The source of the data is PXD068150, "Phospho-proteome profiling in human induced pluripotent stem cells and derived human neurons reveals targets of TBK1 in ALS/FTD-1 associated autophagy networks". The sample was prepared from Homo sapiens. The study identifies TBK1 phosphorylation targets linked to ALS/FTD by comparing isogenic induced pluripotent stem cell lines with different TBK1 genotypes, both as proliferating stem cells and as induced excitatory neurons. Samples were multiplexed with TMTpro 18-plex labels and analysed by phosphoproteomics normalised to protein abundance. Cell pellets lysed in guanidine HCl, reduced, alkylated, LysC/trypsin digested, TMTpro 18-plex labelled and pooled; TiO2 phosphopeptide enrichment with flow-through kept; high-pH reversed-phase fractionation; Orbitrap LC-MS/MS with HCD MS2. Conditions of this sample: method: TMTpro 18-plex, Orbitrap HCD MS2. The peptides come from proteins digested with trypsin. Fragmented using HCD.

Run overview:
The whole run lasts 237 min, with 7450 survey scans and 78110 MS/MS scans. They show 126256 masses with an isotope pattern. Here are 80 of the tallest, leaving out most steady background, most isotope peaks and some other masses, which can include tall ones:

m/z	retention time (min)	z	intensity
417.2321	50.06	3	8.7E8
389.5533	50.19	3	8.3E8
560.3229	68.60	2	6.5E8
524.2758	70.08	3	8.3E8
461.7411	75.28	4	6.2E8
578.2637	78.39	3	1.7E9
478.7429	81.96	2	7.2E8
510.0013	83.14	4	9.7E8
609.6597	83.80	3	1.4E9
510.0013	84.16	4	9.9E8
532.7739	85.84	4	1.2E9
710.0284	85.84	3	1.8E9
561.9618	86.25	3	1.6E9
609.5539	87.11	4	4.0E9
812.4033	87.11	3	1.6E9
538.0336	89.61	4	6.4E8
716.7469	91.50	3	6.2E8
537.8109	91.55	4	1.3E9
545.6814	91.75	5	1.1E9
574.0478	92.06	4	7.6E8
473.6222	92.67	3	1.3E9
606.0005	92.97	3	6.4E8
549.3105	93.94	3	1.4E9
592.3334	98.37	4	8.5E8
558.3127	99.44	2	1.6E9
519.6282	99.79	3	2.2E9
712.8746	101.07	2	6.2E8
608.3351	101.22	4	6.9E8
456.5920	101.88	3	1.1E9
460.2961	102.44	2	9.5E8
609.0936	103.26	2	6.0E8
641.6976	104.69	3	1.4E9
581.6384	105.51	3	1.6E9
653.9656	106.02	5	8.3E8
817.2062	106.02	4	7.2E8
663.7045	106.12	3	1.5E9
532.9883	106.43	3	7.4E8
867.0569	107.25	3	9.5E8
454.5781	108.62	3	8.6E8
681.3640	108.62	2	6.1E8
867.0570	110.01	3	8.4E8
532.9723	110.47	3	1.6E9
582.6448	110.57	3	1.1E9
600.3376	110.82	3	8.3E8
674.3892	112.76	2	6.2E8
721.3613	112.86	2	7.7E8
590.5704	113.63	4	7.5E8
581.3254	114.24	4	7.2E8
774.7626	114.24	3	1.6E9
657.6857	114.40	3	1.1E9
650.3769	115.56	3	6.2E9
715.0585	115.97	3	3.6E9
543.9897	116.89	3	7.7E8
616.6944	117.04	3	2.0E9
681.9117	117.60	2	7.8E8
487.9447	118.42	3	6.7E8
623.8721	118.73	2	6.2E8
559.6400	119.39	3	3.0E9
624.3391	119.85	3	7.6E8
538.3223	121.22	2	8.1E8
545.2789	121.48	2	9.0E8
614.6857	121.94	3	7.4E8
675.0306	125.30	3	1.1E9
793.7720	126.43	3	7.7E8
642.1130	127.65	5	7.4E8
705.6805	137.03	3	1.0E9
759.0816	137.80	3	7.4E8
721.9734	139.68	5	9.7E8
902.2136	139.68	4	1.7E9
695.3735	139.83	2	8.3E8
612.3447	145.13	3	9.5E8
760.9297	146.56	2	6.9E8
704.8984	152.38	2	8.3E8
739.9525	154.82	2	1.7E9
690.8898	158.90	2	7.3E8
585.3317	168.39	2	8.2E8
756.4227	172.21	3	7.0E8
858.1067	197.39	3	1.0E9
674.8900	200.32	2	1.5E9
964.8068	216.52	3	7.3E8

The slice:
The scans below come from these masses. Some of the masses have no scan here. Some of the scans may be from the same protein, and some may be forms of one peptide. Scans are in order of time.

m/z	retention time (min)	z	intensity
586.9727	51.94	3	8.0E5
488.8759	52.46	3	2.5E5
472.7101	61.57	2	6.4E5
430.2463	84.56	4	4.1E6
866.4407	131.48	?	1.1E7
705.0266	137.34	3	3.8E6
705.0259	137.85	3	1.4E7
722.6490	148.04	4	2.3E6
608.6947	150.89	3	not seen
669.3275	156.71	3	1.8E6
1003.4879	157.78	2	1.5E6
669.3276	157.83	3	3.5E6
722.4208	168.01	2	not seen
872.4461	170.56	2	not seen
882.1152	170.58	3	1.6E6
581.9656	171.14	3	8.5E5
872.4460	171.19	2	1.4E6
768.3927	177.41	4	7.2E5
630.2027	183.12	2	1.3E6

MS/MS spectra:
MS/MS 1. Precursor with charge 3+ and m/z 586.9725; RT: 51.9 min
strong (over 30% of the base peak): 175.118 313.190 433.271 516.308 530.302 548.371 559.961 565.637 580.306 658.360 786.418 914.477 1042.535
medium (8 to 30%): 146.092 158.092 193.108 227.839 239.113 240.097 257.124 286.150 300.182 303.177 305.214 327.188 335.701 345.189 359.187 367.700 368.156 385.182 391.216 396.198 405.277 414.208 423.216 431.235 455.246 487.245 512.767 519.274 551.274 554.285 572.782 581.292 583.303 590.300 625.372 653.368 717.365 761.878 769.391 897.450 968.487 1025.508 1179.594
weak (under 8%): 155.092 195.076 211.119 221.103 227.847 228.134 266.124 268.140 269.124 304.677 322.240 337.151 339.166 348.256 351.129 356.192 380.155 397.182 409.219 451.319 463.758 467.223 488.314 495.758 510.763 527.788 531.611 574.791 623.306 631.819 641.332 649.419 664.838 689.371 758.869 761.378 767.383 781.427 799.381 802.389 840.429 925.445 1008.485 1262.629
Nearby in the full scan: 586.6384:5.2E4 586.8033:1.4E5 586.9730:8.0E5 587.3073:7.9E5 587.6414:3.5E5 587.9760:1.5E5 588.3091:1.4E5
Explained peaks: 175.118 y1 +R, 303.177 y2 +Q, 431.235 y3 +Q, 530.302 y4 +V, 658.360 y5 +Q, 786.418 y6 +Q, 914.477 y7 +Q, 1042.535 y8 +Q, 1179.594 y9 +H, 590.300 y9(2+), 433.271 b1 +(tmtpro)-Q, 580.306 b2 +M(ox), 717.365 b3 +H, 359.187 b3(2+), 423.216 b4(2+) +Q, 487.245 b5(2+) +Q, 551.274 b6(2+) +Q, 664.838 b8(2+) +QV, 158.092 y1-NH3, 286.150 y2-NH3, 414.208 y3-NH3, 641.332 y5-NH3, 769.391 y6-NH3, 897.450 y7-NH3, 1025.508 y8-NH3, 1262.629 y10-CH4SO, 516.308 b2-CH4SO, 653.368 b3-CH4SO, 781.427 b4-CH4SO, 405.277 a1, 689.371 a3, 565.637 p-CH4SO(3+), 581.292 p-NH3(3+), 228.134 QV internal, 257.124 QQ internal, 266.124 HQ internal, 356.192 QQV internal, 385.182 QQQ internal, 305.214 cleaved tag
Candidates:
  (tmtpro)-QM(ox)HQQQQVQQR - very high, 99%
From: Nuclear receptor coactivator 2 (NCOA2, Q15596)

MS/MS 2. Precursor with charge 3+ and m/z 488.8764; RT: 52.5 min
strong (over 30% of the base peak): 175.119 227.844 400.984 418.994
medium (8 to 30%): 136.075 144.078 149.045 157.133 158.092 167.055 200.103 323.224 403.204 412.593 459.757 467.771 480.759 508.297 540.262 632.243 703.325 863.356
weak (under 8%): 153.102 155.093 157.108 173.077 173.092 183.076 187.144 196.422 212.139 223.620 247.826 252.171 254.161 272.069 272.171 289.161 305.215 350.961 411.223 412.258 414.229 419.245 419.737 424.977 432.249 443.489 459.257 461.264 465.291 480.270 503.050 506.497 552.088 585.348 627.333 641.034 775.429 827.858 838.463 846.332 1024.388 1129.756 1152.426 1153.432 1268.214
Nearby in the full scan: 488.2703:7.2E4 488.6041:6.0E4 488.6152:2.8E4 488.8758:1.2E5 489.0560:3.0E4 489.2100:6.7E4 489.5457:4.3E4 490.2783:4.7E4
Explained peaks: no assignments
Candidates: not identified

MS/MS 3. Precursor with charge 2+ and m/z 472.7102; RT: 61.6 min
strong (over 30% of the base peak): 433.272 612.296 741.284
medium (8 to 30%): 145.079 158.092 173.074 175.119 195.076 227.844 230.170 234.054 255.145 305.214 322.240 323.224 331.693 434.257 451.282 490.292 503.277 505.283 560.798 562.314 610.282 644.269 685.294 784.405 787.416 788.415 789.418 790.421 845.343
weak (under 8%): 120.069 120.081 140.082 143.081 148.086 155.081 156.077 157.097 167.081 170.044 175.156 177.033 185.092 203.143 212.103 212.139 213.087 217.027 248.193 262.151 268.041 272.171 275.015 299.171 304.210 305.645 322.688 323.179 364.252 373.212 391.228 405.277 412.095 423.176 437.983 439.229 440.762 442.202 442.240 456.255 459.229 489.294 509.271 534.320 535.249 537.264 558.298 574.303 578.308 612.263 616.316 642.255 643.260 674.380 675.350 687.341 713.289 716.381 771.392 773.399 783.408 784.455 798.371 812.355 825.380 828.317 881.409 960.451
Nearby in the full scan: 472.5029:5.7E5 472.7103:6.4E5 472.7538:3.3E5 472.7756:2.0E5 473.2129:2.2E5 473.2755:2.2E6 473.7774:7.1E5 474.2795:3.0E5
Explained peaks: no assignments
Candidates: no confident match

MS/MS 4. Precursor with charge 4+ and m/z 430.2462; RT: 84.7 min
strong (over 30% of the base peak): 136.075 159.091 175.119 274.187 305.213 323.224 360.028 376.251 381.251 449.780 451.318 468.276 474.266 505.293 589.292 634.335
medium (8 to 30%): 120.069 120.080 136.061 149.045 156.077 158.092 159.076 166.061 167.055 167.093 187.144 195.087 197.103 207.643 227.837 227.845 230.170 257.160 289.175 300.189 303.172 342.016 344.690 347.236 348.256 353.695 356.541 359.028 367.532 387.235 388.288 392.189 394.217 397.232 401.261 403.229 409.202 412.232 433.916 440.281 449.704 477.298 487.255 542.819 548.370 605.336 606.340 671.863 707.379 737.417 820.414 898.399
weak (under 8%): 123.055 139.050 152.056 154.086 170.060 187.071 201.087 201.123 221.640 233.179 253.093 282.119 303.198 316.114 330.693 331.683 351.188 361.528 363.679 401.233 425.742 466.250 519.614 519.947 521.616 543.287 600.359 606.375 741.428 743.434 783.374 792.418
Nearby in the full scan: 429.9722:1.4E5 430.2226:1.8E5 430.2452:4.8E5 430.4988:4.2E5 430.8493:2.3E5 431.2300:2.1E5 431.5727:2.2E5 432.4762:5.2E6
Explained peaks: 451.318 y1 +K(tmtpro), 548.370 y2 +P, 381.251 y4(2+) +GR, 449.780 y5(2+) +H, 300.189 y5(3+), 542.819 y6(2+) +W, 671.863 y8(2+) +EE, 376.251 b1 +(tmtpro)-A, 505.293 b2 +E, 634.335 b3 +E, 820.414 b4 +W, 348.256 a1, 477.298 a2, 606.340 a3, 792.418 a4, 425.742 p-H2O(4+), 351.188 HGR internal, 159.091 W immonium, 305.213 cleaved tag
Candidates:
  (tmtpro)-AEEWHGRPK(tmtpro) - very high, 99%
From: Interferon regulatory factor 2-binding protein 1 (IRF2BP1, Q8IU81)

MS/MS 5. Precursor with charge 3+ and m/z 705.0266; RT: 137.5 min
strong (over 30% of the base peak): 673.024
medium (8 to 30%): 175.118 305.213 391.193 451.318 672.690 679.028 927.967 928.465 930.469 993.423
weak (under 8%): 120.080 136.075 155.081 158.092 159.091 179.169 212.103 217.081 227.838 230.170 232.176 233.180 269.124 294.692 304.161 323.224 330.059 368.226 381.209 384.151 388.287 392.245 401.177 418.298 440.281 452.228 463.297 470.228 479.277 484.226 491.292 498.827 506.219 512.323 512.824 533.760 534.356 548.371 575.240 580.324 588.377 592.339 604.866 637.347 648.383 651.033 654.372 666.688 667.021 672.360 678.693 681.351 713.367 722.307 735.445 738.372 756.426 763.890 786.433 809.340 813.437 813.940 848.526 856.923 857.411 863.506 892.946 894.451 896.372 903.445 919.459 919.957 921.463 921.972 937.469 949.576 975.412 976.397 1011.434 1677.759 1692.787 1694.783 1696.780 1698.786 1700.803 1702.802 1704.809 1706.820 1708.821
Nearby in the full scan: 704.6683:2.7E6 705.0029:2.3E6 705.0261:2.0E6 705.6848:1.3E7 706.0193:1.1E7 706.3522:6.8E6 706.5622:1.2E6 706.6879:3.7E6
Explained peaks: 451.318 y1 +K(tmtpro), 588.377 y2 +H, 294.692 y2(2+), 735.445 y3 +F, 368.226 y3(2+), 848.526 y4 +L, 949.576 y5 +T, 392.245 b1 +(tmtpro)-S, 479.277 b2 +S, 580.324 b3 +T, 637.347 b4 +G, 672.360 p-H3PO4(3+), 120.080 F immonium, 305.213 cleaved tag
Candidates:
  (tmtpro)-SSTGS(ph)M(ox)NVTLFHK(tmtpro) - high, 90%
From: Kelch-like protein 25 (KLHL25, Q9H0H3)

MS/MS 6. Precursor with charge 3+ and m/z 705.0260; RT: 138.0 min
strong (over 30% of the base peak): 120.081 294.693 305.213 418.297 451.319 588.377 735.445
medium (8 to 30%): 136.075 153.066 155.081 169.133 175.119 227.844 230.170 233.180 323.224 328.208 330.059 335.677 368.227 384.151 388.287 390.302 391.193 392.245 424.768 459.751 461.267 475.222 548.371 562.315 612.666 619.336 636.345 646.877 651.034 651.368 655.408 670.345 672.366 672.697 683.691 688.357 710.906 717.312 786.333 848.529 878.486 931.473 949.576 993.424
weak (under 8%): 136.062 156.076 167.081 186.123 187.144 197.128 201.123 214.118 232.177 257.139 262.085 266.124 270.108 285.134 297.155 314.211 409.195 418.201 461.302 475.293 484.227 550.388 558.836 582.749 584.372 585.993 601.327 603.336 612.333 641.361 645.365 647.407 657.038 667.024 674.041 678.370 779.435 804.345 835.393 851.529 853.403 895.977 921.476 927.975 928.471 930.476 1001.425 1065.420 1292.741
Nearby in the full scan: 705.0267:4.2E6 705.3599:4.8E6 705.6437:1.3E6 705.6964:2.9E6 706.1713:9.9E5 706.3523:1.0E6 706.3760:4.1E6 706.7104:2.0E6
The same precursor as scan 5. A modification may sit on another residue here, which would move the fragments between the two sites. Recurring here: that scan's b1, y1, y2, y2(2+), y3, y3(2+), y4 and y5.
Explained peaks: 451.319 y1 +K(tmtpro), 588.377 y2 +H, 294.693 y2(2+), 735.445 y3 +F, 368.227 y3(2+), 848.529 y4 +L, 424.768 y4(2+), 949.576 y5 +T, 475.293 y5(2+), 392.245 b1 +(tmtpro)-S, 717.312 b4 +S(ph)TG, 804.345 b5 +S, 1065.420 b7 +M(ox)N, 461.267 b2-H3PO4, 562.315 b3-H3PO4, 619.336 b4-H3PO4, 786.333 b5-H2O, 853.403 b6-H3PO4, 1001.425 b7-CH4SO, 672.366 p-H3PO4(3+), 683.691 p-CH4SO(3+), 120.081 F immonium, 305.213 cleaved tag, 672.697 p-H3PO4(3+) isotope
Candidates:
  (tmtpro)-SS(ph)TGSM(ox)NVTLFHK(tmtpro) - moderate, 80%
  (tmtpro)-SST(ph)GSM(ox)NVTLFHK(tmtpro) - very low, 15%
Too few site-determining ions to place the modification firmly.
From: Kelch-like protein 25 (KLHL25, Q9H0H3)

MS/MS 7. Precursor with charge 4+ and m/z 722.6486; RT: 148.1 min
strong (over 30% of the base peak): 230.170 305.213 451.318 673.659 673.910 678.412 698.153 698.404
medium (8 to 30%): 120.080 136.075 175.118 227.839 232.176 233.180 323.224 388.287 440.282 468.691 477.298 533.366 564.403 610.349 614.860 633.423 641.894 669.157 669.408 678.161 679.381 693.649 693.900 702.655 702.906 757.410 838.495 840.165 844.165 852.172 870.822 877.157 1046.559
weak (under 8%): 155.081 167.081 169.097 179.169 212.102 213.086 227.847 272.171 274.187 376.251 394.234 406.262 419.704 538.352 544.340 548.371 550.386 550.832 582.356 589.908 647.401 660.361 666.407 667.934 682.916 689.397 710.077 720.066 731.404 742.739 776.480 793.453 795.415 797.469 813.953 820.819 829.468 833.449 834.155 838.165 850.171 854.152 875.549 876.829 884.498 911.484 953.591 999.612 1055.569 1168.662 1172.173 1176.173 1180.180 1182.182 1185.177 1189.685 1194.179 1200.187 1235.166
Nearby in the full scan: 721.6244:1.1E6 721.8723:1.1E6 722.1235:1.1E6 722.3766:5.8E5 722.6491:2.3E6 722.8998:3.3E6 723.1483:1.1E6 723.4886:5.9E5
Explained peaks: 451.318 y1 +K(tmtpro), 564.403 y2 +L, 731.404 y3 +S(ph), 582.356 y4(2+) +K(tmtpro), 406.262 b1 +(tmtpro)-T, 953.591 b3 +K(tmtpro)D, 477.298 b3(2+), 550.832 b4(2+) +F, 614.860 b5(2+) +Q, 679.381 b6(2+) +E, 633.423 y3-H3PO4, 533.366 y4-H3PO4(2+), 589.908 y5-H3PO4(2+), 757.410 b8-H3PO4(2+), 813.953 b9-H3PO4(2+), 698.153 p-H3PO4(4+), 120.080 F immonium, 305.213 cleaved tag, 698.404 p-H3PO4(4+) isotope
Candidates:
  (tmtpro)-TK(tmtpro)DFQESS(ph)IK(tmtpro)S(ph)LK(tmtpro) - low, 55%
  (tmtpro)-TK(tmtpro)DFQES(ph)SIK(tmtpro)S(ph)LK(tmtpro) - low, 45%
Too few site-determining ions to place the modification firmly.
From: BRCA1-A complex subunit RAP80 (UIMC1, Q96RL1)

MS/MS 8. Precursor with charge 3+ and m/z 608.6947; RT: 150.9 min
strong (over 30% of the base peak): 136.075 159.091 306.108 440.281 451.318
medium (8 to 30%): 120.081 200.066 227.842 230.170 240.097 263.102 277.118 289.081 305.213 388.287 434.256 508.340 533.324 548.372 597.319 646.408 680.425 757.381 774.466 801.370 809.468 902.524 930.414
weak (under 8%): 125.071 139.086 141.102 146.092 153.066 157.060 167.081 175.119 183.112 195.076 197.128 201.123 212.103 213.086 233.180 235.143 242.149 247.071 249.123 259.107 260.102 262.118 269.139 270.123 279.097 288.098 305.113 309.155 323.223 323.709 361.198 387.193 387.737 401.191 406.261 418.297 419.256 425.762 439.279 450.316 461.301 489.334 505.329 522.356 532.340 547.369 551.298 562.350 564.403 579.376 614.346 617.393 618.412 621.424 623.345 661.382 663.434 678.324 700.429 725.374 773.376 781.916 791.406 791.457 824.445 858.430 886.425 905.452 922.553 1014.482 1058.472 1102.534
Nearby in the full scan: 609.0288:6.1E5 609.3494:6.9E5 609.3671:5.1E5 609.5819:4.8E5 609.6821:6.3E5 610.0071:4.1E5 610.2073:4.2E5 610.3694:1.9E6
Explained peaks: 451.318 y1 +K(tmtpro), 579.376 y2 +Q, 680.425 y3 +T, 809.468 y4 +E, 922.553 y5 +L, 434.256 b1 +(tmtpro)-E, 533.324 b2 +V, 646.408 b3 +L, 774.466 b4 +Q, 902.524 b5 +Q, 562.350 y2-NH3, 791.457 y4-H2O, 406.261 a1, 505.329 a2, 618.412 a3, 305.213 cleaved tag
Candidates:
  (tmtpro)-EVLQQLETQK(tmtpro) - very high, 99%
From: Geranylgeranyl transferase type-2 subunit alpha (RABGGTA, Q92696)

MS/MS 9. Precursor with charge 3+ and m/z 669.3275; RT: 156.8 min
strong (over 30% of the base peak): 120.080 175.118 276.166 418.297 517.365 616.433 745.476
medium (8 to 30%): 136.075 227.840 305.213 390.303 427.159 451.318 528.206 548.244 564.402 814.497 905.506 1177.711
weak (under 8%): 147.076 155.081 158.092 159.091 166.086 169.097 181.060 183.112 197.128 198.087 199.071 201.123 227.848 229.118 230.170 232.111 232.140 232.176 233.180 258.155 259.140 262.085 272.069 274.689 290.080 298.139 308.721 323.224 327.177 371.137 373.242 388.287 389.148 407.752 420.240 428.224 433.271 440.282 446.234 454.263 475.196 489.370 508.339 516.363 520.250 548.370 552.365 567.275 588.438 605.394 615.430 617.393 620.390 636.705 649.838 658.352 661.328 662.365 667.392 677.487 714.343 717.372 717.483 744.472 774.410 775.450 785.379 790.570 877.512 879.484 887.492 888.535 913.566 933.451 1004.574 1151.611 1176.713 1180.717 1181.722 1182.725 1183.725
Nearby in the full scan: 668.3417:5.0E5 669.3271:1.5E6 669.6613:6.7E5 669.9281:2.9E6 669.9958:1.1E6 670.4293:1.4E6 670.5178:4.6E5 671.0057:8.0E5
Explained peaks: 175.118 y1 +R, 276.166 y2 +T, 427.159 y3 +C(triox), 528.206 y4 +T, 418.297 b1 +(tmtpro)-L, 517.365 b2 +V, 616.433 b3 +V, 745.476 b4 +E, 905.506 b5 +C(cam), 1004.574 b6 +V, 1151.611 b7 +M(ox), 158.092 y1-NH3, 258.155 y2-H2O, 259.140 y2-NH3, 887.492 b5-H2O, 390.303 a1, 489.370 a2, 588.438 a3, 717.483 a4, 877.512 a5, 183.112 VT-H2O internal, 201.123 VT internal, 229.118 VE internal, 262.085 M(ox)N internal, 272.069 EC(cam)-H2O internal, 290.080 EC(cam) internal, 371.137 VEC(cam)-H2O internal, 389.148 VEC(cam) internal, 475.196 VM(ox)NN internal, 305.213 cleaved tag
Candidates:
  (tmtpro)-LVVEC(cam)VM(ox)NNVTC(triox)TR - high, 90%
From: Fatty acid-binding protein 5 (FABP5, Q01469)

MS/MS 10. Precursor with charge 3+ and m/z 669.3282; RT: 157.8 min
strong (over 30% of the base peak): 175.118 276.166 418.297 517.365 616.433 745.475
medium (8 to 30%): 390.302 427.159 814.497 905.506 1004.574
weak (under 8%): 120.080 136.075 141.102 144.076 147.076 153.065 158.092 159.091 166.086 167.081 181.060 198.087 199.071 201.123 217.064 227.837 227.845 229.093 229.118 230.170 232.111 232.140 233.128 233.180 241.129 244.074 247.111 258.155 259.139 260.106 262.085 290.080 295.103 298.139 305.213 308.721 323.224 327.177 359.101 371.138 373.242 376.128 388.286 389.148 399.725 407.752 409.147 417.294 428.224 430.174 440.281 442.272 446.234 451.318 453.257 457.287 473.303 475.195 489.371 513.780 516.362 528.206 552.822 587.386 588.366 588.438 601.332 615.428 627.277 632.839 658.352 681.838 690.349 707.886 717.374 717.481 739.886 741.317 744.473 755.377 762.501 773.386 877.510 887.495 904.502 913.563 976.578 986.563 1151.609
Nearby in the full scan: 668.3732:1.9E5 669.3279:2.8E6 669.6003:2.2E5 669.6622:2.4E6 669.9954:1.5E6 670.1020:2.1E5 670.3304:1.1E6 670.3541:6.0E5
Same precursor as scan 9. The peaks in common include scan 9's b4, b5, b6, b7, y1, y2, y3 and y4.
Explained peaks: 175.118 y1 +R, 276.166 y2 +T, 427.159 y3 +C(triox), 528.206 y4 +T, 627.277 y5 +V, 741.317 y6 +N, 418.297 b1 +(tmtpro)-L, 517.365 b2 +V, 616.433 b3 +V, 745.475 b4 +E, 905.506 b5 +C(cam), 1004.574 b6 +V, 1151.609 b7 +M(ox), 158.092 y1-NH3, 258.155 y2-H2O, 259.139 y2-NH3, 409.147 y3-H2O, 887.495 b5-H2O, 986.563 b6-H2O, 390.302 a1, 489.371 a2, 588.438 a3, 717.481 a4, 877.510 a5, 976.578 a6, 201.123 VT internal, 229.093 NN internal, 229.118 VE internal, 232.111 C(cam)V-CO internal, 247.111 VM(ox) internal, 260.106 C(cam)V internal, 262.085 M(ox)N internal, 290.080 EC(cam) internal, 371.138 VEC(cam)-H2O internal, 376.128 M(ox)NN internal, 389.148 VEC(cam) internal, 475.195 VM(ox)NN internal, 305.213 cleaved tag
Candidates:
  (tmtpro)-LVVEC(cam)VM(ox)NNVTC(triox)TR - high, 90%
From: Fatty acid-binding protein 5 (FABP5, Q01469)

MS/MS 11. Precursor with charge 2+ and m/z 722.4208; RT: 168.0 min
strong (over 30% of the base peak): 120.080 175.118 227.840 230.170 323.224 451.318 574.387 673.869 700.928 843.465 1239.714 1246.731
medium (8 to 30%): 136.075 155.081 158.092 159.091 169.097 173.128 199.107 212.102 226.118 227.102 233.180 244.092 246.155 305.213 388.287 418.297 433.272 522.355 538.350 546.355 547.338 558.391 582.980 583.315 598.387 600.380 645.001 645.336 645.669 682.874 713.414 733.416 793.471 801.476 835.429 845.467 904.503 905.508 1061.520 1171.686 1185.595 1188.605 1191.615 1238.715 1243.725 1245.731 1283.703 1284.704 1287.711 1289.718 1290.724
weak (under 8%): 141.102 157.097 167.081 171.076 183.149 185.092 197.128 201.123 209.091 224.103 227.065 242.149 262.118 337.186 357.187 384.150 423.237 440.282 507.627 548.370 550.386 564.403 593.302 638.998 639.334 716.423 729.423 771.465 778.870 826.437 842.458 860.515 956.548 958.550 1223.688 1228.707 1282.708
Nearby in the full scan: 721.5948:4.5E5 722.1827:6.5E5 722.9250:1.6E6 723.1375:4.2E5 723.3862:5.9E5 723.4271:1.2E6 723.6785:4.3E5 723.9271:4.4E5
Explained peaks: no assignments
Candidates: no confident match

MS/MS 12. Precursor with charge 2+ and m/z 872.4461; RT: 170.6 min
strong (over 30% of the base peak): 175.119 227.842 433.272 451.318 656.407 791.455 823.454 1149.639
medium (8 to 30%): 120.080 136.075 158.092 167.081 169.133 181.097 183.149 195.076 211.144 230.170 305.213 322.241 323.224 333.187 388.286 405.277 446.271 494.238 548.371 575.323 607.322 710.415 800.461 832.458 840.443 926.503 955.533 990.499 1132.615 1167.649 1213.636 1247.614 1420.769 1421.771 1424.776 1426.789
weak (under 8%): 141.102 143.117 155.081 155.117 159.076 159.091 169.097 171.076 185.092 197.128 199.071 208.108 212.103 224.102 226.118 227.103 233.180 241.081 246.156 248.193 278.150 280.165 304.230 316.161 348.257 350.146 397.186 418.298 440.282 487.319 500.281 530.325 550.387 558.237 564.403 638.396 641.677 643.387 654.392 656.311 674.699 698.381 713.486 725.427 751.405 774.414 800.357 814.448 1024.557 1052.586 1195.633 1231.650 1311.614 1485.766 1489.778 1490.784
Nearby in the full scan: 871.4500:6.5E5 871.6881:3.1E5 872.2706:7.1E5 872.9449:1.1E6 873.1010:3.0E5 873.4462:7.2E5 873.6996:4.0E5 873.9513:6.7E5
Explained peaks: 175.119 y1 +R, 246.156 y2 +A, 333.187 y3 +S, 446.271 y4 +I, 656.407 y6 +PL, 1311.614 y11, 656.311 y11(2+), 433.272 b1 +(tmtpro)-Q, 530.325 b2 +P, 774.414 b4 +PM(ox), 158.092 y1-NH3, 316.161 y3-NH3, 638.396 y6-H2O, 725.427 y7-H3PO4, 1213.636 y11-H3PO4, 1247.614 y11-CH4SO, 607.322 y11-H3PO4(2+), 710.415 b4-CH4SO, 990.499 b6-H3PO4, 405.277 a1, 823.454 p-H3PO4(2+), 840.443 p-CH4SO(2+), 120.080 F immonium, 305.213 cleaved tag
Candidates:
  (tmtpro)-QPPM(ox)FS(ph)PLISAR - very high, 99%
From: Intersectin-2 (ITSN2, Q9NZM3)

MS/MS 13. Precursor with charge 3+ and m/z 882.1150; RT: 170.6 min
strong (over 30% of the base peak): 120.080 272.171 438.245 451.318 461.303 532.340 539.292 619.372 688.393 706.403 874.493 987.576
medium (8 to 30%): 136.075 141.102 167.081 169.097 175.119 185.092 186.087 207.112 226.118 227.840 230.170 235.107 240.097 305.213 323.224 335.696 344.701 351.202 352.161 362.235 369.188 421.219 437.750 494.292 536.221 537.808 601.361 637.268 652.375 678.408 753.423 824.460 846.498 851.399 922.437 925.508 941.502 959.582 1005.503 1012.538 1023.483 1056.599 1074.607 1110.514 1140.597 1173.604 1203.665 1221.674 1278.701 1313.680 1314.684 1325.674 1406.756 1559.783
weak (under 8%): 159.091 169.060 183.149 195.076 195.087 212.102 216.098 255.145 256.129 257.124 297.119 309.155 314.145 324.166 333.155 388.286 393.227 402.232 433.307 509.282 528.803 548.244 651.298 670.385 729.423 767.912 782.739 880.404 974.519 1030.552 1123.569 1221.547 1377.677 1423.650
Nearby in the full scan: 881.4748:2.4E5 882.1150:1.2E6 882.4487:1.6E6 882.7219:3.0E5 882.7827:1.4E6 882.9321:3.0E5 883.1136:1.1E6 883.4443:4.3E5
Explained peaks: 175.119 y1 +R, 272.171 y2 +P, 536.221 y4 +PS(ph), 637.268 y5 +T, 851.399 y7 +TL, 922.437 y8 +A, 1023.483 y9 +T, 1110.514 y10 +S, 1423.650 y13 +GQQ, 362.235 b1 +(tmtpro)-G, 461.303 b2 +V, 532.340 b3 +A, 619.372 b4 +S, 706.403 b5 +S, 874.493 b7 +PA, 987.576 b8 +I, 1074.607 b9 +S, 1221.674 b10 +F, 1278.701 b11 +G, 1406.756 b12 +Q, 255.145 y2-NH3, 438.245 y4-H3PO4, 539.292 y5-H3PO4, 652.375 y6-H3PO4, 753.423 y7-H3PO4, 824.460 y8-H3PO4, 925.508 y9-H3PO4, 1012.538 y10-H3PO4, 1140.597 y11-H3PO4, 1221.547 y11-NH3, 1325.674 y13-H3PO4, 1559.783 y15-H3PO4, 601.361 b4-H2O, 688.393 b5-H2O, 1056.599 b9-H2O, 1203.665 b10-H2O, 433.307 a2, 678.408 a5, 846.498 a7, 959.582 a8, 141.102 PA-CO internal, 167.081 SP-H2O internal, 169.097 PA internal, 185.092 SP internal, 186.087 GQ internal, 207.112 SF-CO internal, 216.098 QS internal, 235.107 SF internal, 256.129 SPA internal, 257.124 QQ internal, 314.145 GQQ internal, 333.155 FGQ internal, 120.080 F immonium, 305.213 cleaved tag
Candidates:
  (tmtpro)-GVASSPAISFGQQSTATLTPS(ph)PR - very high, 99%
From: Roundabout homolog 2 (ROBO2, Q9HCK4)

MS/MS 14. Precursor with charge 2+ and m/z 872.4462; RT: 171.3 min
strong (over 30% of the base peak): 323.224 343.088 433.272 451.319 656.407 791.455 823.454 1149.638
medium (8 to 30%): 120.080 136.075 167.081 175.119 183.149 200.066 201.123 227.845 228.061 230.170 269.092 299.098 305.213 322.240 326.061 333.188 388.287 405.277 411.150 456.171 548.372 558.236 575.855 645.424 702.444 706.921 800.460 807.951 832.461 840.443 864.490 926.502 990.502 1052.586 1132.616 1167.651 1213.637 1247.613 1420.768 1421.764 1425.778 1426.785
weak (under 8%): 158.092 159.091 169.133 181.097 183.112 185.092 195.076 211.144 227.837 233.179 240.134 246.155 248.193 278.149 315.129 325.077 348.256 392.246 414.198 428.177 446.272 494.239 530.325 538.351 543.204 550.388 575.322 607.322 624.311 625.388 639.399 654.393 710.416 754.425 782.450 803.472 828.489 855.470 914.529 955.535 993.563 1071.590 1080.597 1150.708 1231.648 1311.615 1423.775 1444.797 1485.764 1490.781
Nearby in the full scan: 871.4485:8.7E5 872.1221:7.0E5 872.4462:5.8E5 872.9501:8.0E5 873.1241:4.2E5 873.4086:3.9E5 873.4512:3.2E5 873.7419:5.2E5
Same precursor as scan 12. The peaks in common include that scan's b1, b2, y1, y2, y3, y4, y6 and y11.
Explained peaks: 175.119 y1 +R, 246.155 y2 +A, 333.188 y3 +S, 446.272 y4 +I, 656.407 y6 +PL, 1311.615 y11, 433.272 b1 +(tmtpro)-Q, 530.325 b2 +P, 158.092 y1-NH3, 1213.637 y11-H3PO4, 1247.613 y11-CH4SO, 607.322 y11-H3PO4(2+), 710.416 b4-CH4SO, 990.502 b6-H3PO4, 405.277 a1, 823.454 p-H3PO4(2+), 840.443 p-CH4SO(2+), 120.080 F immonium, 305.213 cleaved tag
Candidates:
  (tmtpro)-QPPM(ox)FS(ph)PLISAR - very high, 99%
From: Intersectin-2 (ITSN2, Q9NZM3)

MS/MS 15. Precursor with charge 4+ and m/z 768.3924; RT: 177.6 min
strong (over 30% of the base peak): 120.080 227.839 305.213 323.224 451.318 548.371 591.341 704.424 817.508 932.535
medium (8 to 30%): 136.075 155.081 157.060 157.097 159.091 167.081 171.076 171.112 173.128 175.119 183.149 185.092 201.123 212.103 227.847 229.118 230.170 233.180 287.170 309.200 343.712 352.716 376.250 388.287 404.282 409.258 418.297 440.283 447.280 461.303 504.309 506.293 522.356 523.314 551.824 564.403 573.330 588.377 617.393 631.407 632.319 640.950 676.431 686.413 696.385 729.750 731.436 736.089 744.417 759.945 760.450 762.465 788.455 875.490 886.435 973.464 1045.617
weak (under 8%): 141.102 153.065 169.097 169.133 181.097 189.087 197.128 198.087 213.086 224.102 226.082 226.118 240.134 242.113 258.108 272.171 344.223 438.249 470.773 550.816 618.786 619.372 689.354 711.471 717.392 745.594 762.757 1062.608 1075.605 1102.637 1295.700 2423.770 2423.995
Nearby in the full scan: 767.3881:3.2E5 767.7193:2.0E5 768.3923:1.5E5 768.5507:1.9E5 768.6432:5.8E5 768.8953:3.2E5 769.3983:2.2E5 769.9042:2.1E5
Explained peaks: 451.318 y1 +K(tmtpro), 548.371 y2 +P, 886.435 y5 +GNS(ph), 973.464 y6 +S, 376.250 b1 +(tmtpro)-A, 504.309 b2 +Q, 591.341 b3 +S, 704.424 b4 +L, 817.508 b5 +I, 932.535 b6 +D, 1045.617 b7 +L, 1102.637 b8 +G, 617.393 y3-H3PO4, 309.200 y3-H3PO4(2+), 731.436 y4-H3PO4, 788.455 y5-H3PO4, 875.490 y6-H3PO4, 438.249 y6-H3PO4(2+), 1075.605 y8-H3PO4, 573.330 b3-H2O, 686.413 b4-H2O, 676.431 a4, 171.076 ST-H2O internal, 171.112 LG internal, 173.128 SL-CO internal, 189.087 ST internal, 201.123 SL internal, 229.118 ID internal, 305.213 cleaved tag
Candidates:
  (tmtpro)-AQSLIDLGSSSSTSSTASLSGNS(ph)PK(tmtpro) - very high, 99%
From: Intersectin-2 (ITSN2, Q9NZM3)

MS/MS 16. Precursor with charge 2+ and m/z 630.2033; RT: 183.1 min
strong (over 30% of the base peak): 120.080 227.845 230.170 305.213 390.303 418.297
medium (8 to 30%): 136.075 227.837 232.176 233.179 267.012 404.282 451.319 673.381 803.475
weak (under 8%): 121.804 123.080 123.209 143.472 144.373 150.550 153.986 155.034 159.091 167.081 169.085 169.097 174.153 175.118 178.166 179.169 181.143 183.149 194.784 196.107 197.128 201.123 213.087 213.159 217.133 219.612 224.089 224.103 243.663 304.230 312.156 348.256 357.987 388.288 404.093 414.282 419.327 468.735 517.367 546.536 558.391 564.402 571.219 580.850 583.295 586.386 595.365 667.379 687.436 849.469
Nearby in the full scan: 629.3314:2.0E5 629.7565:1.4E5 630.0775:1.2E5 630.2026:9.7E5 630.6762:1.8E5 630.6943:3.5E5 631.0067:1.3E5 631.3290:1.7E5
Explained peaks: no assignments
Candidates: no reliable match

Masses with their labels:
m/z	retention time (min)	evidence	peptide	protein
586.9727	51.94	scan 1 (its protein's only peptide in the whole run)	(tmtpro)-QM(ox)HQQQQVQQR	NCOA2 (rests on one peptide)
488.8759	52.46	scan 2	unlabelled	-
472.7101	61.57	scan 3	unlabelled	-
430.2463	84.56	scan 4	(tmtpro)-AEEWHGRPK(tmtpro)	IRF2BP1
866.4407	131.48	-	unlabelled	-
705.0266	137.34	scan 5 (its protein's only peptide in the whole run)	(tmtpro)-SSTGS(ph)M(ox)NVTLFHK(tmtpro)	KLHL25 (rests on one peptide)
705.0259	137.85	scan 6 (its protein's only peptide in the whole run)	(tmtpro)-SS(ph)TGSM(ox)NVTLFHK(tmtpro) (site uncertain)	KLHL25 (rests on one peptide)
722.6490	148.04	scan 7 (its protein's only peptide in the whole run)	(tmtpro)-TK(tmtpro)DFQESS(ph)IK(tmtpro)S(ph)LK(tmtpro) (site uncertain)	UIMC1 (rests on one peptide)
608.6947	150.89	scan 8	(tmtpro)-EVLQQLETQK(tmtpro)	RABGGTA
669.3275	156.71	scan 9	(tmtpro)-LVVEC(cam)VM(ox)NNVTC(triox)TR	FABP5
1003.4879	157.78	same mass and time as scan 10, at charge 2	(tmtpro)-LVVEC(cam)VM(ox)NNVTC(triox)TR	FABP5
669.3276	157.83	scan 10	(tmtpro)-LVVEC(cam)VM(ox)NNVTC(triox)TR	FABP5
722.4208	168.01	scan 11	unlabelled	-
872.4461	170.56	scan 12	(tmtpro)-QPPM(ox)FS(ph)PLISAR	ITSN2
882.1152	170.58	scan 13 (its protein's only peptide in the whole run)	(tmtpro)-GVASSPAISFGQQSTATLTPS(ph)PR	ROBO2 (rests on one peptide)
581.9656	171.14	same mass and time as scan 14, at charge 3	(tmtpro)-QPPM(ox)FS(ph)PLISAR	ITSN2
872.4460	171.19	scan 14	(tmtpro)-QPPM(ox)FS(ph)PLISAR	ITSN2
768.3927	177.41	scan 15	(tmtpro)-AQSLIDLGSSSSTSSTASLSGNS(ph)PK(tmtpro)	ITSN2
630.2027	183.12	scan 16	unlabelled	-

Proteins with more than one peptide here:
- Scans 12, 14 and 15: 2 peptides of Intersectin-2 (ITSN2, Q9NZM3). These scans cover residues 105-116 and 208-232 of its 1697 residues.